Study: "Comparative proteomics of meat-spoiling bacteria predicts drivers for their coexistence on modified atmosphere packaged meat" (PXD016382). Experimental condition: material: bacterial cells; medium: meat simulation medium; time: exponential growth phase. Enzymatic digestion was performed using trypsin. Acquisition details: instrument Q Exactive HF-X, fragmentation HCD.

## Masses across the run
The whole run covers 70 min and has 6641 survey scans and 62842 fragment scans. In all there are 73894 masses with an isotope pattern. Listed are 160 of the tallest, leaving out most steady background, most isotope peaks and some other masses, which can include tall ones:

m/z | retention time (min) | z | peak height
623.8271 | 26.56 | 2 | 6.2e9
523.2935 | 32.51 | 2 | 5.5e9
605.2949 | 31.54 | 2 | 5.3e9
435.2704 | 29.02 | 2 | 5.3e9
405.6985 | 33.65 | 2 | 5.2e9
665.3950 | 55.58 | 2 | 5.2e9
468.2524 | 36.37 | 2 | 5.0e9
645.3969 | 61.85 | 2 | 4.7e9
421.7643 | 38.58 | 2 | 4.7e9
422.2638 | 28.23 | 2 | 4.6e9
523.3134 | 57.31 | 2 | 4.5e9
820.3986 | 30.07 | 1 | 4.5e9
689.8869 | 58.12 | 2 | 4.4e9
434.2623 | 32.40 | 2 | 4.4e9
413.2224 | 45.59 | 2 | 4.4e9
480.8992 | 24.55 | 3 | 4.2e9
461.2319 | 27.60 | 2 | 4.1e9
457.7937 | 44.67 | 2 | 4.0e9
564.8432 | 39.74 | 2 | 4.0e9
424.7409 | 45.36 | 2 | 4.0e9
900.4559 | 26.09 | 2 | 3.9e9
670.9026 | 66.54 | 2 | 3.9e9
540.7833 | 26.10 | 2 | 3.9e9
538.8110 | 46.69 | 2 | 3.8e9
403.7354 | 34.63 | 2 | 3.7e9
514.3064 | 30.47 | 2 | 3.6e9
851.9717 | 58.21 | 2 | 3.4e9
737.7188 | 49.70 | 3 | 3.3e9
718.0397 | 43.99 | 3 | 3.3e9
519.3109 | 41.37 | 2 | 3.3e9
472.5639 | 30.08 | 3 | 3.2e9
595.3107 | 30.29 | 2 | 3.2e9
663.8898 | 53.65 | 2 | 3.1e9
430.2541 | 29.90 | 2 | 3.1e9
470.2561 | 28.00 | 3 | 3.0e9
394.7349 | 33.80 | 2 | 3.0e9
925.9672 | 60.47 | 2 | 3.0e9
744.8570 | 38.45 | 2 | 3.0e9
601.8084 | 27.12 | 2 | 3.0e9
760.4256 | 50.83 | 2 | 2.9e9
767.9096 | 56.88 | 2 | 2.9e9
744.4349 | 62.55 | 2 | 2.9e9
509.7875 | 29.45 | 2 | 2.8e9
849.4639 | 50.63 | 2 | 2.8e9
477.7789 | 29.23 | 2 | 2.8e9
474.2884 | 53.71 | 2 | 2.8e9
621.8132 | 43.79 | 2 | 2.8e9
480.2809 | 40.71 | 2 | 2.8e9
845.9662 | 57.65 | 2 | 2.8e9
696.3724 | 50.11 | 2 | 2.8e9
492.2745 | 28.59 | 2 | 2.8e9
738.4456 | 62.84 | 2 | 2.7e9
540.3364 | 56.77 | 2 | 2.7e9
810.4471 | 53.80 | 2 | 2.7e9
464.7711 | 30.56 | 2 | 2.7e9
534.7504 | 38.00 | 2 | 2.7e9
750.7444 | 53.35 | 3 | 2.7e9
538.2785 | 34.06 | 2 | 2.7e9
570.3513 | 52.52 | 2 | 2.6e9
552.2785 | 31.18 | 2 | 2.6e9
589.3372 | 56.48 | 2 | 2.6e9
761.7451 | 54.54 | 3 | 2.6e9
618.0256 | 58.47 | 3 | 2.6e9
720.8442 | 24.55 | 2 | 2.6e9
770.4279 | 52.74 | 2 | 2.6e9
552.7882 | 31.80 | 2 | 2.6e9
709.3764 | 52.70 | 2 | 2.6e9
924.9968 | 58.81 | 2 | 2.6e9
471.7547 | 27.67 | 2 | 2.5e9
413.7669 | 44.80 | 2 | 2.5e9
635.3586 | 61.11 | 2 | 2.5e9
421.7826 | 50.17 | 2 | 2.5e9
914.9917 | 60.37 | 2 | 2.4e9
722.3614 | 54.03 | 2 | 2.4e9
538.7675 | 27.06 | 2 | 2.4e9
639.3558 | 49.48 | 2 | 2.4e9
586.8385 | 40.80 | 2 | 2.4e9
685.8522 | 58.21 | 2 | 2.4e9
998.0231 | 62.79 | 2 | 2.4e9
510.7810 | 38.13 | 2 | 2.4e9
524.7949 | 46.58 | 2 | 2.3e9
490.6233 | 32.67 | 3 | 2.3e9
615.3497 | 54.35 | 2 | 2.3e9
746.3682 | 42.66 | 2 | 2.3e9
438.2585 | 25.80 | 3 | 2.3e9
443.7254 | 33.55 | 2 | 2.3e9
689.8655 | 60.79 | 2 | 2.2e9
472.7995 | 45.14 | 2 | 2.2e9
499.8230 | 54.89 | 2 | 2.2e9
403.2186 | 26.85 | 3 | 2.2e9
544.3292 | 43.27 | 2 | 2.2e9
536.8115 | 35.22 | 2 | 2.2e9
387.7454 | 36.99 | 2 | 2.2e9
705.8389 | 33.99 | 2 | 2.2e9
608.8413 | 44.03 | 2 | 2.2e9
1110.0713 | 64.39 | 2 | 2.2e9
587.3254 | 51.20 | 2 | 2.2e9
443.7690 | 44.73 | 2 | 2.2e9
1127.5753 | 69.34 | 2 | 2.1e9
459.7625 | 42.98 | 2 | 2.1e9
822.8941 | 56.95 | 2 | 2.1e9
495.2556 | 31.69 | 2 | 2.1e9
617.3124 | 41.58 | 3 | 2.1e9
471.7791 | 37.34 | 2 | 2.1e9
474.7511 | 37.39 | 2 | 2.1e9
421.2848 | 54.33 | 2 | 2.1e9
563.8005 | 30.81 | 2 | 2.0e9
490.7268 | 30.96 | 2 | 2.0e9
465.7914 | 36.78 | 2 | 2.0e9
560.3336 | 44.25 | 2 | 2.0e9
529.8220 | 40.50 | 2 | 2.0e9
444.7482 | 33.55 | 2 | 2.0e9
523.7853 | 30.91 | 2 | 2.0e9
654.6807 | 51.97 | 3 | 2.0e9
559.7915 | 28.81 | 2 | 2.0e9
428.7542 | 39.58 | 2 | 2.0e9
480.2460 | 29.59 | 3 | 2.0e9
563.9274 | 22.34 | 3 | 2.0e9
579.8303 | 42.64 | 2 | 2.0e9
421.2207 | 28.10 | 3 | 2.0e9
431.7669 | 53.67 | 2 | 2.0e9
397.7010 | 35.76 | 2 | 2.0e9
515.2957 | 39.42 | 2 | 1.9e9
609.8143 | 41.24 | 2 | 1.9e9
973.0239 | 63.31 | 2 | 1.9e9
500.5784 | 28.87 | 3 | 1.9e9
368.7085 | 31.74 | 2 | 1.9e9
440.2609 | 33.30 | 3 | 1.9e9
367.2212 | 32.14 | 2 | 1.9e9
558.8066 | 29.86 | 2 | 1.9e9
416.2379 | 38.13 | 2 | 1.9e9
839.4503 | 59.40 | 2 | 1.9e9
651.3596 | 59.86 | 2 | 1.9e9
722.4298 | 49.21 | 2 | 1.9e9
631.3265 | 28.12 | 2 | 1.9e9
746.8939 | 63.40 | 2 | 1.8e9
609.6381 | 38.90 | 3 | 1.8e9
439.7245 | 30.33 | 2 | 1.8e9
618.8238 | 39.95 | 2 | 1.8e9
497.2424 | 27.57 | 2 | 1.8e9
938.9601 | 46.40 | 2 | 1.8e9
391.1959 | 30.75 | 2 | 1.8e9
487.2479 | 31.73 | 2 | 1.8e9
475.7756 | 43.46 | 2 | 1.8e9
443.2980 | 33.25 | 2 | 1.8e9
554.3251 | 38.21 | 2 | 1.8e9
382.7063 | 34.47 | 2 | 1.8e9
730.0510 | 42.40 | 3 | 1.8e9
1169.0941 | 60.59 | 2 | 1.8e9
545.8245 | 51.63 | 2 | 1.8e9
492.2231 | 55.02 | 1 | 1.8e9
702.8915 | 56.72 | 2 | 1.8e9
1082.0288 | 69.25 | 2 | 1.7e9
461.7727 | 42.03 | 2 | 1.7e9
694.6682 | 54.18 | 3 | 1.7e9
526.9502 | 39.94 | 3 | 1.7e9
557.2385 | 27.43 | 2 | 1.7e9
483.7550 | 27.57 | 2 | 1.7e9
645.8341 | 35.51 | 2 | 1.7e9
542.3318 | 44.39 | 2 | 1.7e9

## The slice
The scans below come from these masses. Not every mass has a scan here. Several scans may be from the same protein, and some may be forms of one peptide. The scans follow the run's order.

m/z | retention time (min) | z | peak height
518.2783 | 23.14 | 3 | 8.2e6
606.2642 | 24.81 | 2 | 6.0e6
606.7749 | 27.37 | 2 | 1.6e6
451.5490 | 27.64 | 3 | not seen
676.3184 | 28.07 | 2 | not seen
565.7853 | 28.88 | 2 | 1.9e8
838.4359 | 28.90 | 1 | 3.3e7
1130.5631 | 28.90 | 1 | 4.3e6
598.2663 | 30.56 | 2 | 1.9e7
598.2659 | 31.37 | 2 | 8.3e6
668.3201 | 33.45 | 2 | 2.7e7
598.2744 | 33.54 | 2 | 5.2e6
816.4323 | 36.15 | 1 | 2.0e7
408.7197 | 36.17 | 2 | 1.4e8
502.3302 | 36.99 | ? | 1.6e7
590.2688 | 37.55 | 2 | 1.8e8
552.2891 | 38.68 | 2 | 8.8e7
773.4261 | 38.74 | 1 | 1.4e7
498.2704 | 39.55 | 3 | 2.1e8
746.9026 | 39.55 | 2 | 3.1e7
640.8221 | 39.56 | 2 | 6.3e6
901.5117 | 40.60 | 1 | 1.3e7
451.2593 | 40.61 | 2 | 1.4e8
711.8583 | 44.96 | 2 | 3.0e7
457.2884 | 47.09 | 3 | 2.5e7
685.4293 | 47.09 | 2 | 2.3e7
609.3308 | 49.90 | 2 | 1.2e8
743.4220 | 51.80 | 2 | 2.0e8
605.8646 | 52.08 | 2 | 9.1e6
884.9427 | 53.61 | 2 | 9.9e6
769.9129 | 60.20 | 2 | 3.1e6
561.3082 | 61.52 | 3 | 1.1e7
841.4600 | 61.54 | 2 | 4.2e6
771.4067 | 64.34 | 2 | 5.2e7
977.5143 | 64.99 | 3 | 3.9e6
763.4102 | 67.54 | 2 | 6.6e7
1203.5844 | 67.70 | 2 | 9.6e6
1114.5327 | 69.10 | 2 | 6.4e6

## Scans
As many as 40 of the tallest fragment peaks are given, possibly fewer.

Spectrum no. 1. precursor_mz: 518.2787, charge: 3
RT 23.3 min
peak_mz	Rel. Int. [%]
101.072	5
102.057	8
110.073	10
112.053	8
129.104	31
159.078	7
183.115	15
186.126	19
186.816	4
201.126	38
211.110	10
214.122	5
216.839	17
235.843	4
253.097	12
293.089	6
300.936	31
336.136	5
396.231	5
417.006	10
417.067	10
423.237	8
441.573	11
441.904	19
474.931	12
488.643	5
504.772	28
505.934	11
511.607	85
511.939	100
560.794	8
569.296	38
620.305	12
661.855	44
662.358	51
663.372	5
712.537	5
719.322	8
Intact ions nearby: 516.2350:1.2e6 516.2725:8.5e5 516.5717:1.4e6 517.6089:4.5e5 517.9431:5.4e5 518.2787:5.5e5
Top candidate: unidentified

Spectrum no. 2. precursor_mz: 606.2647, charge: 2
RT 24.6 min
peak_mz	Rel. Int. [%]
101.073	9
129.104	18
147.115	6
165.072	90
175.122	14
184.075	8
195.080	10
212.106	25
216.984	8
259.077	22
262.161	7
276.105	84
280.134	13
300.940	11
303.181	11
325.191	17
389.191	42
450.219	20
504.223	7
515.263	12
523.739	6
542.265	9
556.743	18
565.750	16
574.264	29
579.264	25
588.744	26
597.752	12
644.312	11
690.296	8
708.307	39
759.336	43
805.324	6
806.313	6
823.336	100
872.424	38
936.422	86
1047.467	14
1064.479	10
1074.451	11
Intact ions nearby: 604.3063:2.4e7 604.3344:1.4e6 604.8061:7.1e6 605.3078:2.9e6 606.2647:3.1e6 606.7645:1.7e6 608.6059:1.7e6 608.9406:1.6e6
Top candidate: M(+15.99)QLDEEM(+15.99)QR - firm
Source protein: ATP-dependent protease ATPase subunit HslU (hslU, A0AAW9K418)
Explained peaks: 101.073 = Imm-Q | 175.122 = y1 | 212.106 = b2-64 | 259.077 = b2-17 | 276.105 = b2 | 303.181 = y2 | 325.191 = b3-64 | 389.191 = b3 | 450.219 = y3 | 504.223 = b4 | 515.263 = y4-64 | 523.739 = y8-18^2 | 574.264 = prec-64^2 | 579.264 = y4 | 597.752 = prec-17^2 | 644.312 = y5-64 | 690.296 = y5-18 | 708.307 = y5 | 759.336 = y6-64 | 805.324 = y6-18 | 806.313 = y6-17 | 823.336 = y6 | 872.424 = y7-64 | 936.422 = y7 | 1064.479 = y8

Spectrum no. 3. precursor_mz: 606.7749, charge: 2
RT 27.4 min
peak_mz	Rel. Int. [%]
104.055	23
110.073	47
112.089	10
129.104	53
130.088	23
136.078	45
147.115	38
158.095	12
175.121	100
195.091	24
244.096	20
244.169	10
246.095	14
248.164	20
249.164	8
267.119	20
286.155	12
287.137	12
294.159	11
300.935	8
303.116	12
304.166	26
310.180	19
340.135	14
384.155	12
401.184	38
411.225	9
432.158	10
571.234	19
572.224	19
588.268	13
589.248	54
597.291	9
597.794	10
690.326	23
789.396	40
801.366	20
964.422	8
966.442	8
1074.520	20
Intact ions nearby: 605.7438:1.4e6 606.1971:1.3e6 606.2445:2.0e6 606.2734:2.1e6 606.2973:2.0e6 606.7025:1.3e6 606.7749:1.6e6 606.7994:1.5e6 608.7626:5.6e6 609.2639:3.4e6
Top candidate: MNTNM(+15.99)QMTPK with an M+1 precursor - speculative; alternatively MNTNMQM(+15.99)TPK with an M+1 precursor - speculative
The doubt is over which residue is modified.
Source protein: ATP-dependent protease ATPase subunit HslU (hslU, A0AAW9K418), if the peptide is right
Explained peaks (top candidate): 104.055 = Imm-M | 130.088 = y1-17 | 147.115 = y1 | 244.169 = y2 | 246.095 = b2 | 966.442 = y8

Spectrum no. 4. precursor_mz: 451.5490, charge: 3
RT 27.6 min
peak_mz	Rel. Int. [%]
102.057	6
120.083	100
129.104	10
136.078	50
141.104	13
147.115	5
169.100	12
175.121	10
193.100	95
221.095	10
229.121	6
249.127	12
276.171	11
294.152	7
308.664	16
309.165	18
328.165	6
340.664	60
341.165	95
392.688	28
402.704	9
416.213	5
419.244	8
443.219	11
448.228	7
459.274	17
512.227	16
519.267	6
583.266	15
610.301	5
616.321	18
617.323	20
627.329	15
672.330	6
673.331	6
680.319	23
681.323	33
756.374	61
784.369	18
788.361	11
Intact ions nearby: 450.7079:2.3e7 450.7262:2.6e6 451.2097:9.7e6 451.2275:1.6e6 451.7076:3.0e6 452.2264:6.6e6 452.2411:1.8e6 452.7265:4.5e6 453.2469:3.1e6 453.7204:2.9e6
Top candidate: no peptide assigned

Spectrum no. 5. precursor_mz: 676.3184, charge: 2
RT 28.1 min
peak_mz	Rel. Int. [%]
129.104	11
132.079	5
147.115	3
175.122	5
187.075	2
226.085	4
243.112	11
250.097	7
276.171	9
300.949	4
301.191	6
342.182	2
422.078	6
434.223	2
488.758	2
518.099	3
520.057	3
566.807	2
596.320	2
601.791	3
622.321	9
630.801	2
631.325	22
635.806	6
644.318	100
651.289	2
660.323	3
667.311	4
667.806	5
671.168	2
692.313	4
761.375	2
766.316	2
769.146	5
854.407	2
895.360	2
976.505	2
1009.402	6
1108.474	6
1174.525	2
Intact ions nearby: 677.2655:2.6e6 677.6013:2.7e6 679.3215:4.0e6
Top candidate: RM(+15.99)QLDEEMQR - fair; alternatively RMQLDEEM(+15.99)QR - speculative
The doubt is over which residue is modified.
Source protein: ATP-dependent protease ATPase subunit HslU (hslU, A0AAW9K418)
Explained peaks (top candidate): 175.122 = y1 | 434.223 = y3 | 660.323 = b5 | 667.311 = prec-18^2 | 667.806 = prec-17^2 | 692.313 = y5

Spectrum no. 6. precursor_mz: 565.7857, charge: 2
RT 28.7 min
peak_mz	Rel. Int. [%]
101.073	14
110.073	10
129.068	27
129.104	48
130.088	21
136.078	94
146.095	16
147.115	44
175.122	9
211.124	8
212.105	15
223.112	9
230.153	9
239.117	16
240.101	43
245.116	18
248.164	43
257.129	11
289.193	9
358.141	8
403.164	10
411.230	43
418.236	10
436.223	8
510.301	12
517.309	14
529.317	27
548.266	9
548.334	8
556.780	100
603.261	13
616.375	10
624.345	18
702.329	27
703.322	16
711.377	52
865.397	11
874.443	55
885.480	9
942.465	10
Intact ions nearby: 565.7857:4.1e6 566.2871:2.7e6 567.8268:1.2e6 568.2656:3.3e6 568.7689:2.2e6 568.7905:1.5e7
Top candidate: QQYSNVYTK - firm
Source protein: ATP-dependent protease ATPase subunit HslU (hslU, A0AAW9K418)
Explained peaks: 101.073 = a1 | 129.104 = y1-18 | 130.088 = y1-17 | 136.078 = Imm-Y | 147.115 = y1 | 230.153 = y2-18 | 239.117 = b2-18 | 240.101 = b2-17 | 248.164 = y2 | 257.129 = b2 | 403.164 = b3-17 | 411.230 = y3 | 510.301 = y4 | 556.780 = prec-18^2 | 603.261 = b5-18 | 624.345 = y5 | 702.329 = b6-18 | 711.377 = y6 | 865.397 = b7-18 | 874.443 = y7

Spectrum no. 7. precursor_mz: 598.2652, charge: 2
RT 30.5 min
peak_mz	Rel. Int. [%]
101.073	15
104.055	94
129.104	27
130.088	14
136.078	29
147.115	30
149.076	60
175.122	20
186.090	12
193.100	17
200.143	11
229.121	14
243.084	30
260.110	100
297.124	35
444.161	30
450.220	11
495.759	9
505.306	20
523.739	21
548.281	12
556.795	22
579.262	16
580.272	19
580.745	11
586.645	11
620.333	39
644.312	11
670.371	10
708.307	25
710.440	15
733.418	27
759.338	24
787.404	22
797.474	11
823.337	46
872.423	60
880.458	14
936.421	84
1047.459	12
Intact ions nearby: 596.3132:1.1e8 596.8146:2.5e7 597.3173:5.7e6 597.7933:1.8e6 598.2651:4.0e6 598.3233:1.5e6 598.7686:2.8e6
Compared with scan 2, the neutral mass is about 16.00 Da lighter. Recurring here: that scan's y1, y3, y4, y5, y6 and y7. Moved by the same mass: that scan's b2 to 260.110.
Top candidate: MQLDEEM(+15.99)QR - firm
Source protein: ATP-dependent protease ATPase subunit HslU (hslU, A0AAW9K418)
Explained peaks: 101.073 = Imm-Q | 104.055 = Imm-M | 175.122 = y1 | 229.121 = internal-LD | 243.084 = b2-17 | 260.110 = b2 | 450.220 = y3 | 523.739 = y8-18^2 | 579.262 = y4 | 644.312 = y5-64 | 708.307 = y5 | 759.338 = y6-64 | 823.337 = y6 | 872.423 = y7-64 | 936.421 = y7 | 1047.459 = y8-17
Probable co-eluting peptide: EGQM(+15.99)LDSGTIK (2+), giving 147.115 = y1 | 505.306 = y5 | 620.333 = y6 | 733.418 = y7 | 880.458 = y8

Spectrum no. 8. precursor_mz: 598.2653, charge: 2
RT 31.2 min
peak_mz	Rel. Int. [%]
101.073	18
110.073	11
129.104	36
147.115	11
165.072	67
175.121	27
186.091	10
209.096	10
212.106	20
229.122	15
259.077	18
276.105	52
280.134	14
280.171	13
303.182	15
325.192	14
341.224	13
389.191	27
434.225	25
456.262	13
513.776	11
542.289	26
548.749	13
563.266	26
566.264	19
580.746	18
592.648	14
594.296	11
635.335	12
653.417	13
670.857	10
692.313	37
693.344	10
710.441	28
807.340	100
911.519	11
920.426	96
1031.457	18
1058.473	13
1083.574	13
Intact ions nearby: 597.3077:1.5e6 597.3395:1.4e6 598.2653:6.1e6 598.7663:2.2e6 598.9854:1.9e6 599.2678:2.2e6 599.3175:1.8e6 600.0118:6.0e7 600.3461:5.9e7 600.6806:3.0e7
Compared with scan 2, the neutral mass is about 16.00 Da lighter. Shared peaks include scan 2's b2, b3, y1 and y2. Moved by the same mass: that scan's y3 to 434.225, y4 to 563.266, y5 to 692.313, y6 to 807.340, y7 to 920.426.
Top candidate: M(+15.99)QLDEEMQR - firm
Source protein: ATP-dependent protease ATPase subunit HslU (hslU, A0AAW9K418)
Explained peaks: 101.073 = Imm-Q | 175.121 = y1 | 212.106 = b2-64 | 229.122 = internal-LD | 259.077 = b2-17 | 276.105 = b2 | 303.182 = y2 | 325.192 = b3-64 | 389.191 = b3 | 434.225 = y3 | 563.266 = y4 | 566.264 = prec-64^2 | 692.313 = y5 | 807.340 = y6 | 920.426 = y7 | 1031.457 = y8-17

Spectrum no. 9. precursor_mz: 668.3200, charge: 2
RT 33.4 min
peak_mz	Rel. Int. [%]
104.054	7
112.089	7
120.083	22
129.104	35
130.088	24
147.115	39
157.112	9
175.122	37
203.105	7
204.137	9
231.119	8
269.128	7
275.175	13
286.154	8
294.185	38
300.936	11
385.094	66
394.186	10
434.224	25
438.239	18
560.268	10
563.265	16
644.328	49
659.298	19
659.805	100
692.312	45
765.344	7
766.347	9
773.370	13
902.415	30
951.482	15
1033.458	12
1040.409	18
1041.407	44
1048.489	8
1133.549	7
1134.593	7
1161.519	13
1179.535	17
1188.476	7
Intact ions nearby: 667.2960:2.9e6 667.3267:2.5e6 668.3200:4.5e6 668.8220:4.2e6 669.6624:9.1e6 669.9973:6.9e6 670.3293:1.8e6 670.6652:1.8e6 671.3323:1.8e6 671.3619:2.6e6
Against scan 8, this peptide measures about 140.11 Da heavier. Shared peaks include that scan's y1, y3, y4 and y5.
Top candidate: RMQLDEEMQR - firm
Source protein: ATP-dependent protease ATPase subunit HslU (hslU, A0AAW9K418)
Explained peaks: 104.054 = Imm-M | 112.089 = Imm-R-17 | 157.112 = y1-18 | 175.122 = y1 | 286.154 = y2-17 | 434.224 = y3 | 563.265 = y4 | 644.328 = b5 | 659.805 = prec-17^2 | 692.312 = y5 | 773.370 = b6 | 902.415 = b7 | 1033.458 = b8 | 1048.489 = y8 | 1161.519 = b9 | 1179.535 = y9

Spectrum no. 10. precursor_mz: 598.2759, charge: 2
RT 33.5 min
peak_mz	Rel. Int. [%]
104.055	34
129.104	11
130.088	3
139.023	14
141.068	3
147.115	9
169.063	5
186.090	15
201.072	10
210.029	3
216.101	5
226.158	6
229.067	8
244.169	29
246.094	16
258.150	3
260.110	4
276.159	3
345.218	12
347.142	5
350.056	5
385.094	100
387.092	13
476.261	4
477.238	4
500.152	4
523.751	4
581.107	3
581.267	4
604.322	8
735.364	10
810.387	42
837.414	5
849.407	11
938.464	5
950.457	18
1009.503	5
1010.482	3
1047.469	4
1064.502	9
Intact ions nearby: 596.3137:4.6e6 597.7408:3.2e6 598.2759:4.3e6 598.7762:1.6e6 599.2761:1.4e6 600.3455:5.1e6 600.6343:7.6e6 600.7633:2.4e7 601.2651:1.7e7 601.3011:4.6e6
Top candidate: MNTNMQMTPK - firm
Source protein: ATP-dependent protease ATPase subunit HslU (hslU, A0AAW9K418)
Explained peaks: 104.055 = Imm-M | 129.104 = y1-18 | 130.088 = y1-17 | 147.115 = y1 | 216.101 = internal-NT | 226.158 = y2-18 | 229.067 = b2-17 | 244.169 = y2 | 246.094 = b2 | 260.110 = internal-MQ | 345.218 = y3 | 347.142 = b3 | 476.261 = y4 | 523.751 = y9-18^2 | 604.322 = y5 | 735.364 = y6 | 849.407 = y7 | 950.457 = y8 | 1047.469 = y9-17 | 1064.502 = y9

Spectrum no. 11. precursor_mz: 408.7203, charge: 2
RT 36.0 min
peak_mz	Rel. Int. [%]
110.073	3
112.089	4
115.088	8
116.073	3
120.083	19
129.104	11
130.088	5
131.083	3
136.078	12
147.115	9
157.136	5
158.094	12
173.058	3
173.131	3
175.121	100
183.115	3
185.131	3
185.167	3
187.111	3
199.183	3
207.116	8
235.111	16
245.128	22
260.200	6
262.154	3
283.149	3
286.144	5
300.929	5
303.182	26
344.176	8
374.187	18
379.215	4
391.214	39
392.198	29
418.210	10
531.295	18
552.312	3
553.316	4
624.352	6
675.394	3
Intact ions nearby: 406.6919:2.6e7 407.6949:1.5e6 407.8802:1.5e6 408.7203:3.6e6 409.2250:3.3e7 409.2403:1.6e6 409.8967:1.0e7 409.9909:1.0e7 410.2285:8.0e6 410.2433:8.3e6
Top candidate: DGLLDQR - firm
Source protein: ATP-dependent protease ATPase subunit HslU (hslU, A0AAW9K418)
Explained peaks: 112.089 = Imm-R-17 | 158.094 = y1-17 | 173.058 = b2 | 175.121 = y1 | 286.144 = b3 | 303.182 = y2 | 418.210 = y3 | 531.295 = y4

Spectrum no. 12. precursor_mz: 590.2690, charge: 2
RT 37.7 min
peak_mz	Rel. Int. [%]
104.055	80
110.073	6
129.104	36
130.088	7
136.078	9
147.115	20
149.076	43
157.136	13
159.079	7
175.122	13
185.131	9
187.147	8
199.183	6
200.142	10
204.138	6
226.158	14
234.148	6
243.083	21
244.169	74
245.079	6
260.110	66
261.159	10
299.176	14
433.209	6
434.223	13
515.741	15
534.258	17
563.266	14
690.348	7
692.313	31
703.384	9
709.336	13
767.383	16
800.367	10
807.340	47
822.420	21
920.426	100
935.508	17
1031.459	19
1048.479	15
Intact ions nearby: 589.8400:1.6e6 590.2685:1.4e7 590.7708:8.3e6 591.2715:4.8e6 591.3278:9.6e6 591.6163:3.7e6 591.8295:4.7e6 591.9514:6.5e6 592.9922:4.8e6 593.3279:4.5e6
Compared with scan 7, this peptide measures about 15.99 Da lighter. Shared peaks include that scan's b2 and y1. Shifted by that mass: that scan's y3 to 434.223, y4 to 563.266, y5 to 692.313, y6 to 807.340, y7 to 920.426.
Top candidate: MQLDEEMQR - firm
Source protein: ATP-dependent protease ATPase subunit HslU (hslU, A0AAW9K418)
Explained peaks: 104.055 = Imm-M | 175.122 = y1 | 243.083 = b2-17 | 245.079 = internal-DE | 260.110 = b2 | 434.223 = y3 | 515.741 = y8-18^2 | 563.266 = y4 | 692.313 = y5 | 807.340 = y6 | 920.426 = y7 | 1031.459 = y8-17 | 1048.479 = y8

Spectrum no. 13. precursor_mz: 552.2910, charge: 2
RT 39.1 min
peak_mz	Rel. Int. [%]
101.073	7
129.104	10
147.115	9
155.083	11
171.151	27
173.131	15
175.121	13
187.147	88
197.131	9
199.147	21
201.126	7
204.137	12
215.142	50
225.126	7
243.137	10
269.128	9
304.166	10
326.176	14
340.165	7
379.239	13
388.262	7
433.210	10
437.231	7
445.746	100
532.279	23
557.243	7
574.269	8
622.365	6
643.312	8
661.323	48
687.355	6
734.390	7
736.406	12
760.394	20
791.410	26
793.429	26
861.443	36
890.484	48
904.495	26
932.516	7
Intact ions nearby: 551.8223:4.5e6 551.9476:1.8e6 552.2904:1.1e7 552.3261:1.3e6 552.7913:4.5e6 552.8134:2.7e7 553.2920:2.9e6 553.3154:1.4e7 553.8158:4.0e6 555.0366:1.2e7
Top candidate: ELTVEVEER - firm
Source protein: ATP-dependent protease ATPase subunit HslU (hslU, A0AAW9K418)
Explained peaks: 175.121 = y1 | 215.142 = a2 | 225.126 = b2-18 | 243.137 = b2 | 304.166 = y2 | 326.176 = b3-18 | 433.210 = y3 | 532.279 = y4 | 643.312 = y5-18 | 661.323 = y5 | 760.394 = y6 | 861.443 = y7
Probable co-eluting peptide: TIPGNAYALGK (2+), giving 147.115 = y1 | 204.137 = y2 | 388.262 = y4 | 622.365 = y6 | 736.406 = y7 | 793.429 = y8 | 890.484 = y9

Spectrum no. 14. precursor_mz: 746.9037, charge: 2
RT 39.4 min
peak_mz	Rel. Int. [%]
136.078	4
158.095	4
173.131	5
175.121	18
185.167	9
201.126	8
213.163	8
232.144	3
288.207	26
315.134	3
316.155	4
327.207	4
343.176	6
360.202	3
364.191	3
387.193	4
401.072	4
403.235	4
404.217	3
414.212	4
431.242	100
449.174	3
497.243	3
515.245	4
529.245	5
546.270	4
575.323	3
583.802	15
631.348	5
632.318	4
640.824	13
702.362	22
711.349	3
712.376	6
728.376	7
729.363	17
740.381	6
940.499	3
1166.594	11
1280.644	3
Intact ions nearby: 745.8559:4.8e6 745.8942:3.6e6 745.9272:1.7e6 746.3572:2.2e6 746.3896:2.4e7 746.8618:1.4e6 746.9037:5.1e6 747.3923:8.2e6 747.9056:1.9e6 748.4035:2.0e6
Top candidate: LVNPEDIHSEAIR - firm
Source protein: ATP-dependent protease ATPase subunit HslU (hslU, A0AAW9K418)
Explained peaks: 158.095 = y1-17 | 175.121 = y1 | 185.167 = a2 | 213.163 = b2 | 288.207 = y2 | 327.207 = b3 | 575.323 = y5 | 583.802 = y10^2 | 640.824 = y11^2 | 940.499 = y8 | 1166.594 = y10 | 1280.644 = y11

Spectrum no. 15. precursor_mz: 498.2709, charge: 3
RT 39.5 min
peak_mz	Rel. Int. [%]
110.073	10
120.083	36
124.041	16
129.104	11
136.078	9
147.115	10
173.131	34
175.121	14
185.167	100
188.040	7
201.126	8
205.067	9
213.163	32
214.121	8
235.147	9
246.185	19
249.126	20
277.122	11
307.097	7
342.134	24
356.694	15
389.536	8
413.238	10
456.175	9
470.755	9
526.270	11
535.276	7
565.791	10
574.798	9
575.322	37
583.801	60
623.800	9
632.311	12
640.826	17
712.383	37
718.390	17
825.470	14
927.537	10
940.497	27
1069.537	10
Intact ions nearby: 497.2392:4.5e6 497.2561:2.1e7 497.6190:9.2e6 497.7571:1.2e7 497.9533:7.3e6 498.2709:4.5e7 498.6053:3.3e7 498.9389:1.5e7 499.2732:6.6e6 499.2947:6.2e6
The same neutral mass as scan 14, in a different charge state and at about the same time. Recurring here: scan 14's b2, y1, y5, y8, y10^2 and y11^2.
Top candidate: LVNPEDIHSEAIR - firm
Source protein: ATP-dependent protease ATPase subunit HslU (hslU, A0AAW9K418)
Explained peaks: 110.073 = Imm-H | 175.121 = y1 | 185.167 = a2 | 213.163 = b2 | 214.121 = internal-VN | 342.134 = internal-PED | 356.694 = y6^2 | 389.536 = y10^3 | 413.238 = y7^2 | 456.175 = internal-NPED | 470.755 = y8^2 | 526.270 = y9-18^2 | 535.276 = y9^2 | 574.798 = y10-18^2 | 575.322 = y5 | 583.801 = y10^2 | 632.311 = y11-17^2 | 640.826 = y11^2 | 712.383 = y6 | 825.470 = y7 | 940.497 = y8 | 1069.537 = y9

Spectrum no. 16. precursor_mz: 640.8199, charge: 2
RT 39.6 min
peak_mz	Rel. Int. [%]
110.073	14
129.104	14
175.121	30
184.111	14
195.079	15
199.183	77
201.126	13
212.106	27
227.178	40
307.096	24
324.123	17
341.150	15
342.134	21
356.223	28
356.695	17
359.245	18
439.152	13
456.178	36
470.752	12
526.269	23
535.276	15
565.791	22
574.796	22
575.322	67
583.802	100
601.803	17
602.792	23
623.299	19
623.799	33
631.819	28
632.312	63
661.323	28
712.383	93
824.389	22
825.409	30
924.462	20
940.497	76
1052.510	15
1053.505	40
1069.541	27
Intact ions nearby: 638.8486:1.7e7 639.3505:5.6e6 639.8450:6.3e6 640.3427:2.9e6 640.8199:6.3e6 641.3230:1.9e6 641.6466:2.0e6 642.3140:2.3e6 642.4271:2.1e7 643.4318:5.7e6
Against scan 15, this peptide measures about 212.17 Da lighter. The two peak together, so the shorter may have broken off the longer in the ion source. Shared peaks include scan 15's y5, y6, y6^2, y8, y8^2, y9, y9^2 and y10^2.
Top candidate: NPEDIHSEAIR - firm
Source protein: ATP-dependent protease ATPase subunit HslU (hslU, A0AAW9K418)
Explained peaks: 110.073 = Imm-H | 175.121 = y1 | 184.111 = a2 | 195.079 = b2-17 | 212.106 = b2 | 324.123 = b3-17 | 341.150 = b3 | 342.134 = internal-PED | 356.695 = y6^2 | 359.245 = y3 | 439.152 = b4-17 | 456.178 = b4 | 470.752 = y8^2 | 526.269 = y9-18^2 | 535.276 = y9^2 | 574.796 = y10-18^2 | 575.322 = y5 | 583.802 = y10^2 | 631.819 = prec-18^2 | 632.312 = prec-17^2 | 712.383 = y6 | 940.497 = y8 | 1052.510 = y9-17 | 1069.541 = y9

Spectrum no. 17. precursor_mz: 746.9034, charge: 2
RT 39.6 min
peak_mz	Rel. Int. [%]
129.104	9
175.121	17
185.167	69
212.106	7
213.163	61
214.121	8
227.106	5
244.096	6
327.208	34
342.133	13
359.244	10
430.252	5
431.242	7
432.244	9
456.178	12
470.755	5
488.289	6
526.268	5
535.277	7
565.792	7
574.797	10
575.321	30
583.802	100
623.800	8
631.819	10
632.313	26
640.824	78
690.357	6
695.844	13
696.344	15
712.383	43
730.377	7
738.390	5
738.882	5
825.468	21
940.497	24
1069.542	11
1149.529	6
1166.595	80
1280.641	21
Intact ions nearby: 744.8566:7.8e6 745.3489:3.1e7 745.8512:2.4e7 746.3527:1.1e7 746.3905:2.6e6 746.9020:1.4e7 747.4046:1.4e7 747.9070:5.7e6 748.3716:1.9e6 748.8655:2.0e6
Same precursor as scan 14 and at about the same time. Recurring here: that scan's b3, y1, y5, y8, y10, y10^2, y11 and y11^2.
Top candidate: LVNPEDIHSEAIR - firm
Source protein: ATP-dependent protease ATPase subunit HslU (hslU, A0AAW9K418)
Explained peaks: 175.121 = y1 | 185.167 = a2 | 212.106 = internal-NP | 213.163 = b2 | 214.121 = internal-VN | 227.106 = internal-PE | 327.208 = b3 | 342.133 = internal-PED | 359.244 = y3 | 456.178 = internal-NPED | 470.755 = y8^2 | 488.289 = y4 | 526.268 = y9-18^2 | 535.277 = y9^2 | 574.797 = y10-18^2 | 575.321 = y5 | 583.802 = y10^2 | 631.819 = y11-18^2 | 632.313 = y11-17^2 | 640.824 = y11^2 | 690.357 = y12^2 | 712.383 = y6 | 738.390 = prec-17^2 | 825.468 = y7 | 940.497 = y8 | 1069.542 = y9 | 1166.595 = y10 | 1280.641 = y11

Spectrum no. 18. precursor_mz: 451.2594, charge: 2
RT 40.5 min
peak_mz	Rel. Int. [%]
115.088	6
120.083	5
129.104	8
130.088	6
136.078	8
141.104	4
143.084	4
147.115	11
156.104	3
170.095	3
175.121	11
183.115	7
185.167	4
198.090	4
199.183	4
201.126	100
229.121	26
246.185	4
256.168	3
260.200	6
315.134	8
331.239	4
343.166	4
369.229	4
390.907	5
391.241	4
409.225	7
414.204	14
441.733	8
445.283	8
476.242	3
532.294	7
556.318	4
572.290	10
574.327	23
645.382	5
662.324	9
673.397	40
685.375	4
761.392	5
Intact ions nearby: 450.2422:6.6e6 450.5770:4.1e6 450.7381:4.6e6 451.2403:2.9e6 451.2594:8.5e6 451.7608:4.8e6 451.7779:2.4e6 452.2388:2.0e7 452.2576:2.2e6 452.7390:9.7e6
Top candidate: DLVENAIK - firm
Source protein: ATP-dependent protease ATPase subunit HslU (hslU, A0AAW9K418)
Explained peaks: 129.104 = y1-18 | 130.088 = y1-17 | 147.115 = y1 | 201.126 = a2 | 229.121 = b2 | 260.200 = y2 | 315.134 = internal-ENA | 331.239 = y3 | 343.166 = internal-VEN | 414.204 = internal-VENA | 445.283 = y4 | 556.318 = y5-18 | 574.327 = y5 | 673.397 = y6

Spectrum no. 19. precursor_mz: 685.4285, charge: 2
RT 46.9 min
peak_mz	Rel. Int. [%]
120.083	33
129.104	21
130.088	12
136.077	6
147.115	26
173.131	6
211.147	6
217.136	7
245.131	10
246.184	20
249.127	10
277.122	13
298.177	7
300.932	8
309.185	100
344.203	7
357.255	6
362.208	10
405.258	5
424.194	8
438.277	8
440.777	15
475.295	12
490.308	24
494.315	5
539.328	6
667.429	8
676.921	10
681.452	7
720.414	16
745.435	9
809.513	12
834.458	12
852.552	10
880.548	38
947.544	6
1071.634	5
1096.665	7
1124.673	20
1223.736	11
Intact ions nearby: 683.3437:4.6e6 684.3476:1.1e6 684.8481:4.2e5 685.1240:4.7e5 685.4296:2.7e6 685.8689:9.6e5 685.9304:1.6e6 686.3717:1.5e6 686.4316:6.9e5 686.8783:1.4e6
Top candidate: RLAQLVQAPFVK - good
Source protein: ATP-dependent protease ATPase subunit HslU (hslU, A0AAW9K418)
Explained peaks: 120.083 = Imm-F | 129.104 = y1-18 | 130.088 = y1-17 | 147.115 = y1 | 246.184 = y2 | 344.203 = internal-PFV | 405.258 = b7^2 | 440.777 = b8^2 | 490.308 = y4 | 676.921 = prec-17^2 | 681.452 = b6 | 809.513 = b7 | 852.552 = a8 | 880.548 = b8 | 1124.673 = b10 | 1223.736 = b11

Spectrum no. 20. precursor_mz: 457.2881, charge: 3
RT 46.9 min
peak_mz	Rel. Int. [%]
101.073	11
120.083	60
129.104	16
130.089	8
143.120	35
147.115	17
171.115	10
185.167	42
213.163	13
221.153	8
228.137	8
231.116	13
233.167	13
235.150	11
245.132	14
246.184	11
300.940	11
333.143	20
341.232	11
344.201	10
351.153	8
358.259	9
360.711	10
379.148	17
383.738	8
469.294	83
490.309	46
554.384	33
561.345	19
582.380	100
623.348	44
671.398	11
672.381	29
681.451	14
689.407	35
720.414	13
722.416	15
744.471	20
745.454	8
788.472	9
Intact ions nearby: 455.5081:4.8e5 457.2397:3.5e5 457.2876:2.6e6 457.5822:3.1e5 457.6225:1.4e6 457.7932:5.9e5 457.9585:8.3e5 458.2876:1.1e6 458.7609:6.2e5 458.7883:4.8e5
The same neutral mass as scan 19, at another charge and at about the same time. Shared peaks include scan 19's b6, y1, y2 and y4.
Top candidate: RLAQLVQAPFVK - firm
Source protein: ATP-dependent protease ATPase subunit HslU (hslU, A0AAW9K418)
Explained peaks: 101.073 = Imm-Q | 120.083 = Imm-F | 129.104 = y1-18 | 130.089 = y1-17 | 147.115 = y1 | 185.167 = internal-LV-28 | 213.163 = internal-LV | 228.137 = internal-VQ | 235.150 = b4^2 | 245.132 = internal-PF | 246.184 = y2 | 341.232 = b3 | 344.201 = internal-PFV | 469.294 = b4 | 490.309 = y4 | 554.384 = a5 | 561.345 = y5 | 582.380 = b5 | 672.381 = y6-17 | 681.451 = b6 | 689.407 = y6 | 788.472 = y7

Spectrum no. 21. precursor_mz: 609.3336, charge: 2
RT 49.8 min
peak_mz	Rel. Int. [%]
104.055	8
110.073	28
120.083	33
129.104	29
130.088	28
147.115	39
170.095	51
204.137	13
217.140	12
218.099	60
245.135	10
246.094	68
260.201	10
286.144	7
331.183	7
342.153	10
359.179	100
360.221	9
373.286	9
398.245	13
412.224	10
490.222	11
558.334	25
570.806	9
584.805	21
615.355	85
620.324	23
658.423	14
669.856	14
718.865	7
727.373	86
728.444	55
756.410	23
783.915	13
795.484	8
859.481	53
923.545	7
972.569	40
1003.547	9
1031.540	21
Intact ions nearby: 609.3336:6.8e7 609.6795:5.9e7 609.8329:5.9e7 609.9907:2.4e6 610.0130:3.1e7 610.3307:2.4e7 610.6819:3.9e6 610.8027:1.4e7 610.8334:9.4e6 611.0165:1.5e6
Top candidate: NMLMIGPTGVGK - firm
Source protein: ATP-dependent protease ATPase subunit HslU (hslU, A0AAW9K418)
Explained peaks: 104.055 = Imm-M | 129.104 = y1-18 | 130.088 = y1-17 | 147.115 = y1 | 204.137 = y2 | 217.140 = internal-ML-28 | 218.099 = a2 | 245.135 = internal-ML | 246.094 = b2 | 331.183 = a3 | 342.153 = b3-17 | 359.179 = b3 | 412.224 = internal-PTGVG | 490.222 = b4 | 558.334 = y6 | 615.355 = y7 | 728.444 = y8 | 859.481 = y9 | 972.569 = y10
Probable co-eluting peptide: DRVLASNFGAHAVDLLK (3+), giving 260.201 = y2 | 373.286 = y3 | 658.423 = y6 | 756.410 = b7 | 795.484 = y7 | 923.545 = y9 | 1031.540 = b10

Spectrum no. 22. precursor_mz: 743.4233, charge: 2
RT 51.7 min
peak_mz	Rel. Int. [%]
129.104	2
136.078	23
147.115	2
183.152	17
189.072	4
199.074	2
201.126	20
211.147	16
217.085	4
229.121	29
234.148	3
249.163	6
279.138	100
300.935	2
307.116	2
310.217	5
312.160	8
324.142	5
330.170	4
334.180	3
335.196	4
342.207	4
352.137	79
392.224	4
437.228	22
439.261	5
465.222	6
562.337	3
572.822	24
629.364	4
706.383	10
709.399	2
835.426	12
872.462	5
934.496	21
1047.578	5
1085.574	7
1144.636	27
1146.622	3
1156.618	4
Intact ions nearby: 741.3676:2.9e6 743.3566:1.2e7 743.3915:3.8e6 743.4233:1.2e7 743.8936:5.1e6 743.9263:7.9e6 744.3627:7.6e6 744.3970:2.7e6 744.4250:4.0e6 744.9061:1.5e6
Top candidate: DILPIVEGSQVSTK - firm
Source protein: ATP-dependent protease ATPase subunit HslU (hslU, A0AAW9K418)
Explained peaks: 129.104 = y1-18 | 147.115 = y1 | 201.126 = a2 | 229.121 = b2 | 310.217 = internal-PIV | 335.196 = y3 | 342.207 = b3 | 439.261 = b4 | 572.822 = y11^2 | 629.364 = y12^2 | 706.383 = y7 | 835.426 = y8 | 934.496 = y9 | 1047.578 = y10 | 1144.636 = y11

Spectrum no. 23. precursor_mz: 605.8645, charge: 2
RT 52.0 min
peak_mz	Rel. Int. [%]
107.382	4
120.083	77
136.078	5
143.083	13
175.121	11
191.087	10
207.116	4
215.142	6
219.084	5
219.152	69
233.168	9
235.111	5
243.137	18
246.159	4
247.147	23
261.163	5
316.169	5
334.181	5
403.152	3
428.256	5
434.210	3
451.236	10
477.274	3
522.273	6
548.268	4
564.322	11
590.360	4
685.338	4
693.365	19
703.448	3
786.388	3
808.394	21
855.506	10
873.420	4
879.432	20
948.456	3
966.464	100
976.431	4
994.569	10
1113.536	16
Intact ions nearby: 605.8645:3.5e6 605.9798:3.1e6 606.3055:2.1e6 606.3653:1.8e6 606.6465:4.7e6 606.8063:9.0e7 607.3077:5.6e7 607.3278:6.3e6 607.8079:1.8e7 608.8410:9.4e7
Top candidate: unassigned

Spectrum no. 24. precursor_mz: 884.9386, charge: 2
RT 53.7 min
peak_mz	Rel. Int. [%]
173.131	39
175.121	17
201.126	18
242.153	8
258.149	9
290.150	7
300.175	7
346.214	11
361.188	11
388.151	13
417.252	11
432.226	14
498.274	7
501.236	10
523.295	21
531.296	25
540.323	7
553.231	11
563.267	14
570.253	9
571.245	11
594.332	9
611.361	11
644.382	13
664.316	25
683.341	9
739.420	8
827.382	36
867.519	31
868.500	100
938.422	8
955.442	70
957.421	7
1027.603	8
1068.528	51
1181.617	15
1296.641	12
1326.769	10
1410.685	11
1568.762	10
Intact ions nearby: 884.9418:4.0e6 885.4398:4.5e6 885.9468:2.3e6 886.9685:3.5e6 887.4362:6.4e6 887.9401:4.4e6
Top candidate: SIGTNDLIQYTMAADR - firm
Source protein: Phosphoenolpyruvate-protein phosphotransferase (ptsP, A0AAW9K5H8)
Explained peaks: 173.131 = a2 | 175.121 = y1 | 201.126 = b2 | 242.153 = internal-IQ | 258.149 = b3 | 290.150 = y2 | 361.188 = y3 | 388.151 = internal-GTND | 432.226 = y4 | 563.267 = y5 | 570.253 = b6-18 | 571.245 = b6-17 | 664.316 = y6 | 683.341 = b7-18 | 827.382 = y7 | 938.422 = y8-17 | 955.442 = y8 | 1068.528 = y9 | 1181.617 = y10 | 1296.641 = y11 | 1410.685 = y12 | 1568.762 = y14

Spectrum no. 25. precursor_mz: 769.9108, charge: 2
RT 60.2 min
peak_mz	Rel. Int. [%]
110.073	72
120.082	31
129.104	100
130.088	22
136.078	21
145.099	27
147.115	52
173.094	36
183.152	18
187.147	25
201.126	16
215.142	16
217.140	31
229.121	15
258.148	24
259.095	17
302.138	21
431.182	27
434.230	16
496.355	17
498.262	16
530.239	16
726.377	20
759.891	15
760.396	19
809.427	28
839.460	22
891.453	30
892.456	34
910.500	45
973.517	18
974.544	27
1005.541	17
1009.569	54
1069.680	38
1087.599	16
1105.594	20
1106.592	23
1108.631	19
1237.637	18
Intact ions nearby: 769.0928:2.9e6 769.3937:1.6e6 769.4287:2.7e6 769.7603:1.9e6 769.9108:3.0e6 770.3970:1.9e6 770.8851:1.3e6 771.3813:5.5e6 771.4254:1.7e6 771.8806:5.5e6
Top candidate: TAEEVVALVESYTK - firm
Source protein: Phosphoenolpyruvate-protein phosphotransferase (ptsP, A0AAW9K5H8)
Explained peaks: 129.104 = y1-18 | 130.088 = y1-17 | 136.078 = Imm-Y | 145.099 = a2 | 147.115 = y1 | 173.094 = b2 | 302.138 = b3 | 431.182 = b4 | 498.262 = y4 | 726.377 = y6 | 839.460 = y7 | 910.500 = y8 | 1009.569 = y9 | 1108.631 = y10

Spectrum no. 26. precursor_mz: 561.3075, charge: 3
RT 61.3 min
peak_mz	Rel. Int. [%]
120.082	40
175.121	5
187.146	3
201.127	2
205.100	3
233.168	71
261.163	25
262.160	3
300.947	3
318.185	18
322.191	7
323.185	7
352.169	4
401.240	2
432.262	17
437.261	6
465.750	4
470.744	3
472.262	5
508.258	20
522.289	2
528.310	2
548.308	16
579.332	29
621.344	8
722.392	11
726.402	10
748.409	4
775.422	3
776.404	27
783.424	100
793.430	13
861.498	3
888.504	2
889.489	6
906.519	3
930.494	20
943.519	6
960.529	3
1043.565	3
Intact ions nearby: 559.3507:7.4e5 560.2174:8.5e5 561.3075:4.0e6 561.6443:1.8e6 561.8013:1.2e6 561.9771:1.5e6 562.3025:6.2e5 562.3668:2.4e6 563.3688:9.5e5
Top candidate: RIMFPMIATLGEFR - firm
Source protein: Phosphoenolpyruvate-protein phosphotransferase (ptsP, A0AAW9K5H8)
Explained peaks: 120.082 = Imm-F | 175.121 = y1 | 322.191 = y2 | 323.185 = b5^2 | 401.240 = b3 | 508.258 = y4 | 522.289 = b9-18^2 | 548.308 = b4 | 621.344 = y5 | 722.392 = y6 | 748.409 = a6 | 775.422 = y7-18 | 776.404 = b6 | 793.430 = y7 | 861.498 = a7 | 888.504 = y8-18 | 889.489 = b7 | 906.519 = y8 | 960.529 = b8 | 1043.565 = b9-18

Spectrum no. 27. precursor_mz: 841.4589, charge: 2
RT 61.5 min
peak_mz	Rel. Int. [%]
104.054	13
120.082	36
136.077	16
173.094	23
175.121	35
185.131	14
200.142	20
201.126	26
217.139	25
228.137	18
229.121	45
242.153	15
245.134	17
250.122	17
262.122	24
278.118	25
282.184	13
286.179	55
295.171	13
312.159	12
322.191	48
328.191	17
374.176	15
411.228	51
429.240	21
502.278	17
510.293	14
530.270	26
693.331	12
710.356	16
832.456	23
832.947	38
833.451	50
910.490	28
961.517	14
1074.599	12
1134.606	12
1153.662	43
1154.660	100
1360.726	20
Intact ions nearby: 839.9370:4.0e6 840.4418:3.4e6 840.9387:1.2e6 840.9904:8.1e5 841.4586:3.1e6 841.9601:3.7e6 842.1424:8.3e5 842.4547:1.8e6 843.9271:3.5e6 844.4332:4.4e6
Top candidate: RIMFPMIATLGEFR - speculative
Source protein: Phosphoenolpyruvate-protein phosphotransferase (ptsP, A0AAW9K5H8), if the peptide is right
Explained peaks: 104.054 = Imm-M | 120.082 = Imm-F | 175.121 = y1 | 322.191 = y2 | 832.456 = prec-18^2 | 832.947 = prec-17^2 | 833.451 = prec-17^2 isotope | 1134.606 = y10 | 1360.726 = b12

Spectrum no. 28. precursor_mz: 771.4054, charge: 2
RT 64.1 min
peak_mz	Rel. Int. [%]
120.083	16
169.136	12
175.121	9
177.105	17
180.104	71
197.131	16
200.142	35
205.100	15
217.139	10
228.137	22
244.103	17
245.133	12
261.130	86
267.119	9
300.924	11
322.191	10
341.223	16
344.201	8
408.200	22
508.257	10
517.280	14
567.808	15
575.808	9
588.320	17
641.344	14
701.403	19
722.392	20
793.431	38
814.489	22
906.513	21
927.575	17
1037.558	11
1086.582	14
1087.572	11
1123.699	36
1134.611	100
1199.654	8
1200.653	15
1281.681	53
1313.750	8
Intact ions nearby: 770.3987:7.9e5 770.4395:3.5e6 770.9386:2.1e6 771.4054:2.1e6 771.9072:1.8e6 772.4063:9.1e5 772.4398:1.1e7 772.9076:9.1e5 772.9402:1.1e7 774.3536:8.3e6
Compared with scan 26, this peptide measures about 140.10 Da lighter. Recurring here: that scan's y1, y2, y4, y6, y7 and y8. Shifted by that mass: that scan's b3 to 261.130 (b2 here), b4 to 408.200 (b3 here).
Top candidate: IM(+15.99)FPMIATLGEFR - firm
Source protein: Phosphoenolpyruvate-protein phosphotransferase (ptsP, A0AAW9K5H8)
Explained peaks: 120.083 = Imm-F | 175.121 = y1 | 197.131 = b2-64 | 245.133 = internal-FP | 261.130 = b2 | 322.191 = y2 | 344.201 = b3-64 | 408.200 = b3 | 508.257 = y4 | 567.808 = y10^2 | 641.344 = y11^2 | 722.392 = y6 | 793.431 = y7 | 906.513 = y8 | 1037.558 = y9 | 1134.611 = y10 | 1281.681 = y11

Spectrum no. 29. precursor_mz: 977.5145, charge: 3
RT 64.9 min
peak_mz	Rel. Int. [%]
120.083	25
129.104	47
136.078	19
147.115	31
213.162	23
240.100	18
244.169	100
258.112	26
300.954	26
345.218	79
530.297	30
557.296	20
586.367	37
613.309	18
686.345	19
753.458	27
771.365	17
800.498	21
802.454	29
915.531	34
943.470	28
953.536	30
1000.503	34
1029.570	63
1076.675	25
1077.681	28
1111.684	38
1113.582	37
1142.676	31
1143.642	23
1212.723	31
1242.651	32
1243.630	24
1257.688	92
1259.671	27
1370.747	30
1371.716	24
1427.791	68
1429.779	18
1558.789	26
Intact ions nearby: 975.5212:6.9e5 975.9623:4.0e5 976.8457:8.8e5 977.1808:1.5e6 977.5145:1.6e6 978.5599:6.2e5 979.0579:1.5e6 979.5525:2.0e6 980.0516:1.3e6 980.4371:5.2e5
Top candidate: KTVNSPMNAGLEQMGIDLNDTLGALTPK with an M+2 precursor - firm
Source protein: ATP-dependent protease ATPase subunit HslU (hslU, A0AAW9K418)
Explained peaks: 129.104 = y1-18 | 147.115 = y1 | 240.100 = internal-EQ-18 | 244.169 = y2 | 258.112 = internal-EQ | 345.218 = y3 | 530.297 = b5 | 557.296 = b11^2 | 586.367 = y6 | 613.309 = b12-17^2 | 771.365 = b15-17^2 | 800.498 = y8 | 915.531 = y9 | 943.470 = b9 | 1000.503 = b10 | 1029.570 = y10 | 1113.582 = b11 | 1243.630 = y24^2 | 1257.688 = y12 | 1370.747 = y13 | 1427.791 = y14

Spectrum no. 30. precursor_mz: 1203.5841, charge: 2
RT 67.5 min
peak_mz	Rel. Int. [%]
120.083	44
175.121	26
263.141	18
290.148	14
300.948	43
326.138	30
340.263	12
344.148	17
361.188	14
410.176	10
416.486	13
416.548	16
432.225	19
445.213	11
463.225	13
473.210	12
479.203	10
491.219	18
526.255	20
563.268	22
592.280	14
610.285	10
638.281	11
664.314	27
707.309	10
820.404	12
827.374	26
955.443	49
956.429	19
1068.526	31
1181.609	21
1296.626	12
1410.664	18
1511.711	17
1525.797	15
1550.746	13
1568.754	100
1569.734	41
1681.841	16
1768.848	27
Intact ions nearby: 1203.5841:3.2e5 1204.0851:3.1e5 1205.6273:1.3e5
Against scan 24, the neutral mass is about 637.29 Da heavier. Shared peaks include scan 24's y6, y7, y8, y9, y10, y11, y12 and y14.
Top candidate: EVDFFSIGTNDLIQYTMAADR - firm
Source protein: Phosphoenolpyruvate-protein phosphotransferase (ptsP, A0AAW9K5H8)
Explained peaks: 120.083 = Imm-F | 175.121 = y1 | 290.148 = y2 | 326.138 = b3-18 | 344.148 = b3 | 361.188 = y3 | 410.176 = internal-DFF | 432.225 = y4 | 463.225 = a4 | 473.210 = b4-18 | 491.219 = b4 | 563.268 = y5 | 638.281 = b5 | 664.314 = y6 | 707.309 = b6-18 | 820.404 = b7-18 | 827.374 = y7 | 955.443 = y8 | 1068.526 = y9 | 1181.609 = y10 | 1296.626 = y11 | 1410.664 = y12 | 1511.711 = y13 | 1550.746 = y14-18 | 1568.754 = y14 | 1681.841 = y15 | 1768.848 = y16

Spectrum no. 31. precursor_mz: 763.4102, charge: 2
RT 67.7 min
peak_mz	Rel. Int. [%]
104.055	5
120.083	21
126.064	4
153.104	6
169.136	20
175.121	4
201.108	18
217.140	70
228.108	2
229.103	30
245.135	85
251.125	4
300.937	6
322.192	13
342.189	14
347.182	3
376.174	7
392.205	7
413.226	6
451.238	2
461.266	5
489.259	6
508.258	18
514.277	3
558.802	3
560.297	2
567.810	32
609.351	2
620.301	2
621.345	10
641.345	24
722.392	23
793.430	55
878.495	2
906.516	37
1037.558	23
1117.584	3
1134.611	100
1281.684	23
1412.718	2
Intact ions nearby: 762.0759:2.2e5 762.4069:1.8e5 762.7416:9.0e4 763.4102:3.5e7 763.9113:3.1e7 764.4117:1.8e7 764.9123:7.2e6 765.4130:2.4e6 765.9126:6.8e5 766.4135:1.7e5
Against scan 28, the neutral mass is about 15.99 Da lighter. Recurring here: that scan's y6, y7, y8, y9, y10, y10^2, y11 and y11^2. Moved by the same mass: scan 28's b2 to 245.135, b3 to 392.205.
Top candidate: IMFPMIATLGEFR - firm
Source protein: Phosphoenolpyruvate-protein phosphotransferase (ptsP, A0AAW9K5H8)
Explained peaks: 104.055 = Imm-M | 120.083 = Imm-F | 175.121 = y1 | 201.108 = internal-PM-28 | 217.140 = a2 | 229.103 = internal-PM | 245.135 = b2 | 322.192 = y2 | 342.189 = internal-PMI | 376.174 = internal-MFP | 392.205 = b3 | 413.226 = internal-PMIA | 451.238 = y3 | 461.266 = a4 | 489.259 = b4 | 508.258 = y4 | 514.277 = internal-PMIAT | 558.802 = y10-18^2 | 567.810 = y10^2 | 620.301 = b5 | 621.345 = y5 | 641.345 = y11^2 | 722.392 = y6 | 793.430 = y7 | 906.516 = y8 | 1037.558 = y9 | 1117.584 = y10-17 | 1134.611 = y10 | 1281.684 = y11 | 1412.718 = y12

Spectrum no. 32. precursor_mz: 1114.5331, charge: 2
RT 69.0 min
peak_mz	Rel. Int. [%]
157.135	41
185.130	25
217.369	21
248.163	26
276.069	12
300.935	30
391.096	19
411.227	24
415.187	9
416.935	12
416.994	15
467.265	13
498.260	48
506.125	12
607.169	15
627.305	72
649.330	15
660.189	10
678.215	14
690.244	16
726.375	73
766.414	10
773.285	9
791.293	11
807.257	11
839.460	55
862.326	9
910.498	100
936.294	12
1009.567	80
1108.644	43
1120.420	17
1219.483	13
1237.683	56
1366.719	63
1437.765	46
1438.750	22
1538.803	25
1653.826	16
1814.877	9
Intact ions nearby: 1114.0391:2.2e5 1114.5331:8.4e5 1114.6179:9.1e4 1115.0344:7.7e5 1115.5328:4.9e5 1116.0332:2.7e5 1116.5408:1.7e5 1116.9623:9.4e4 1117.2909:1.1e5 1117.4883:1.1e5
Against scan 25, the neutral mass is about 689.24 Da heavier. The peaks in common include that scan's y4, y6, y7, y8, y9 and y10. Shifted by that mass: that scan's b2 to 862.326 (b8 here), b4 to 1120.420 (b10 here).
Top candidate: AIN(+0.98)DC(+57.02)DTAEEVVALVESYTK - firm
Source protein: Phosphoenolpyruvate-protein phosphotransferase (ptsP, A0AAW9K5H8)
Explained peaks: 157.135 = a2 | 185.130 = b2 | 248.163 = y2 | 276.069 = internal-DC(+57.02) | 391.096 = internal-N(+0.98)DC(+57.02) | 411.227 = y3 | 415.187 = b4 | 498.260 = y4 | 506.125 = internal-N(+0.98)DC(+57.02)D | 627.305 = y5 | 690.244 = b6 | 726.375 = y6 | 773.285 = b7-18 | 791.293 = b7 | 839.460 = y7 | 862.326 = b8 | 910.498 = y8 | 1009.567 = y9 | 1108.644 = y10 | 1120.420 = b10 | 1219.483 = b11 | 1237.683 = y11 | 1366.719 = y12 | 1437.765 = y13 | 1538.803 = y14 | 1653.826 = y15

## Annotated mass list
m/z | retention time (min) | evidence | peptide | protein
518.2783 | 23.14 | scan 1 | not assigned | -
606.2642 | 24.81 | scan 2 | M(+15.99)QLDEEM(+15.99)QR | hslU
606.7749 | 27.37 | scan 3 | MNTNM(+15.99)QMTPK with an M+1 precursor (only a guess) | hslU, if the peptide is right
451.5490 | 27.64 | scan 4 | not assigned | -
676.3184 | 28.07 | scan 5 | RM(+15.99)QLDEEMQR (site uncertain) | hslU
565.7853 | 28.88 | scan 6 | QQYSNVYTK | hslU
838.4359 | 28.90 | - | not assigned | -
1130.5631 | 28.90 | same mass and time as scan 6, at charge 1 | QQYSNVYTK | hslU
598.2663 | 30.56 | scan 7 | MQLDEEM(+15.99)QR | hslU
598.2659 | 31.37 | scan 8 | M(+15.99)QLDEEMQR | hslU
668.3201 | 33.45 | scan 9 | RMQLDEEMQR | hslU
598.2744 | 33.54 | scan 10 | MNTNMQMTPK | hslU
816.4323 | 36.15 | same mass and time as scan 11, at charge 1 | DGLLDQR | hslU
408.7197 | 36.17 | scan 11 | DGLLDQR | hslU
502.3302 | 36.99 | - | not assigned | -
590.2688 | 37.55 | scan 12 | MQLDEEMQR | hslU
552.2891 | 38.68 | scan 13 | ELTVEVEER | hslU
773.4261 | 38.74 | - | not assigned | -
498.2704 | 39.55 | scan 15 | LVNPEDIHSEAIR | hslU
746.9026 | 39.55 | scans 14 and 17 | LVNPEDIHSEAIR | hslU
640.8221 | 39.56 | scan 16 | NPEDIHSEAIR | hslU
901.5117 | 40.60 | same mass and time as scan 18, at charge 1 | DLVENAIK | hslU
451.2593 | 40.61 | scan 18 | DLVENAIK | hslU
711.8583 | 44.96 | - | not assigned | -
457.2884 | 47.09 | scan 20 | RLAQLVQAPFVK | hslU
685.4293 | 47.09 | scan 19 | RLAQLVQAPFVK | hslU
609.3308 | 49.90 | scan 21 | NMLMIGPTGVGK | hslU
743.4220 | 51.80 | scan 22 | DILPIVEGSQVSTK | hslU
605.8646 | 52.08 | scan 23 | not assigned | -
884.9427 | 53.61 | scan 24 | SIGTNDLIQYTMAADR | ptsP
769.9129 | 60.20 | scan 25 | TAEEVVALVESYTK | ptsP
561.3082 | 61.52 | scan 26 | RIMFPMIATLGEFR | ptsP
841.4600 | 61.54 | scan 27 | RIMFPMIATLGEFR (only a guess) | ptsP, if the peptide is right
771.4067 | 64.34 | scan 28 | IM(+15.99)FPMIATLGEFR | ptsP
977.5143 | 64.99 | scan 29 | KTVNSPMNAGLEQMGIDLNDTLGALTPK with an M+2 precursor | hslU
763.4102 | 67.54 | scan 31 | IMFPMIATLGEFR | ptsP
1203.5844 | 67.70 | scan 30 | EVDFFSIGTNDLIQYTMAADR | ptsP
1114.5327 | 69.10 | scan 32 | AIN(+0.98)DC(+57.02)DTAEEVVALVESYTK | ptsP

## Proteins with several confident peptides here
- Scans 2, 5, 6, 7, 8, 9, 10, 11, 12, 13, 14, 15, 16, 17, 18, 19, 20, 21, 22 and 29: 13 peptides of ATP-dependent protease ATPase subunit HslU (hslU, A0AAW9K418). These scans cover residues 1-10, 40-49, 55-66, 72-83, 105-112, 117-125, 194-209, 211-238, 262-274 and 308-321 of its 471 residues. Scan 3 may belong here too.
- Scans 24, 25, 26, 28, 30, 31 and 32: 6 peptides of Phosphoenolpyruvate-protein phosphotransferase (ptsP, A0AAW9K5H8). These scans cover residues 389-402, 447-467 and 554-573 of its 573 residues. Scan 27 may belong here too.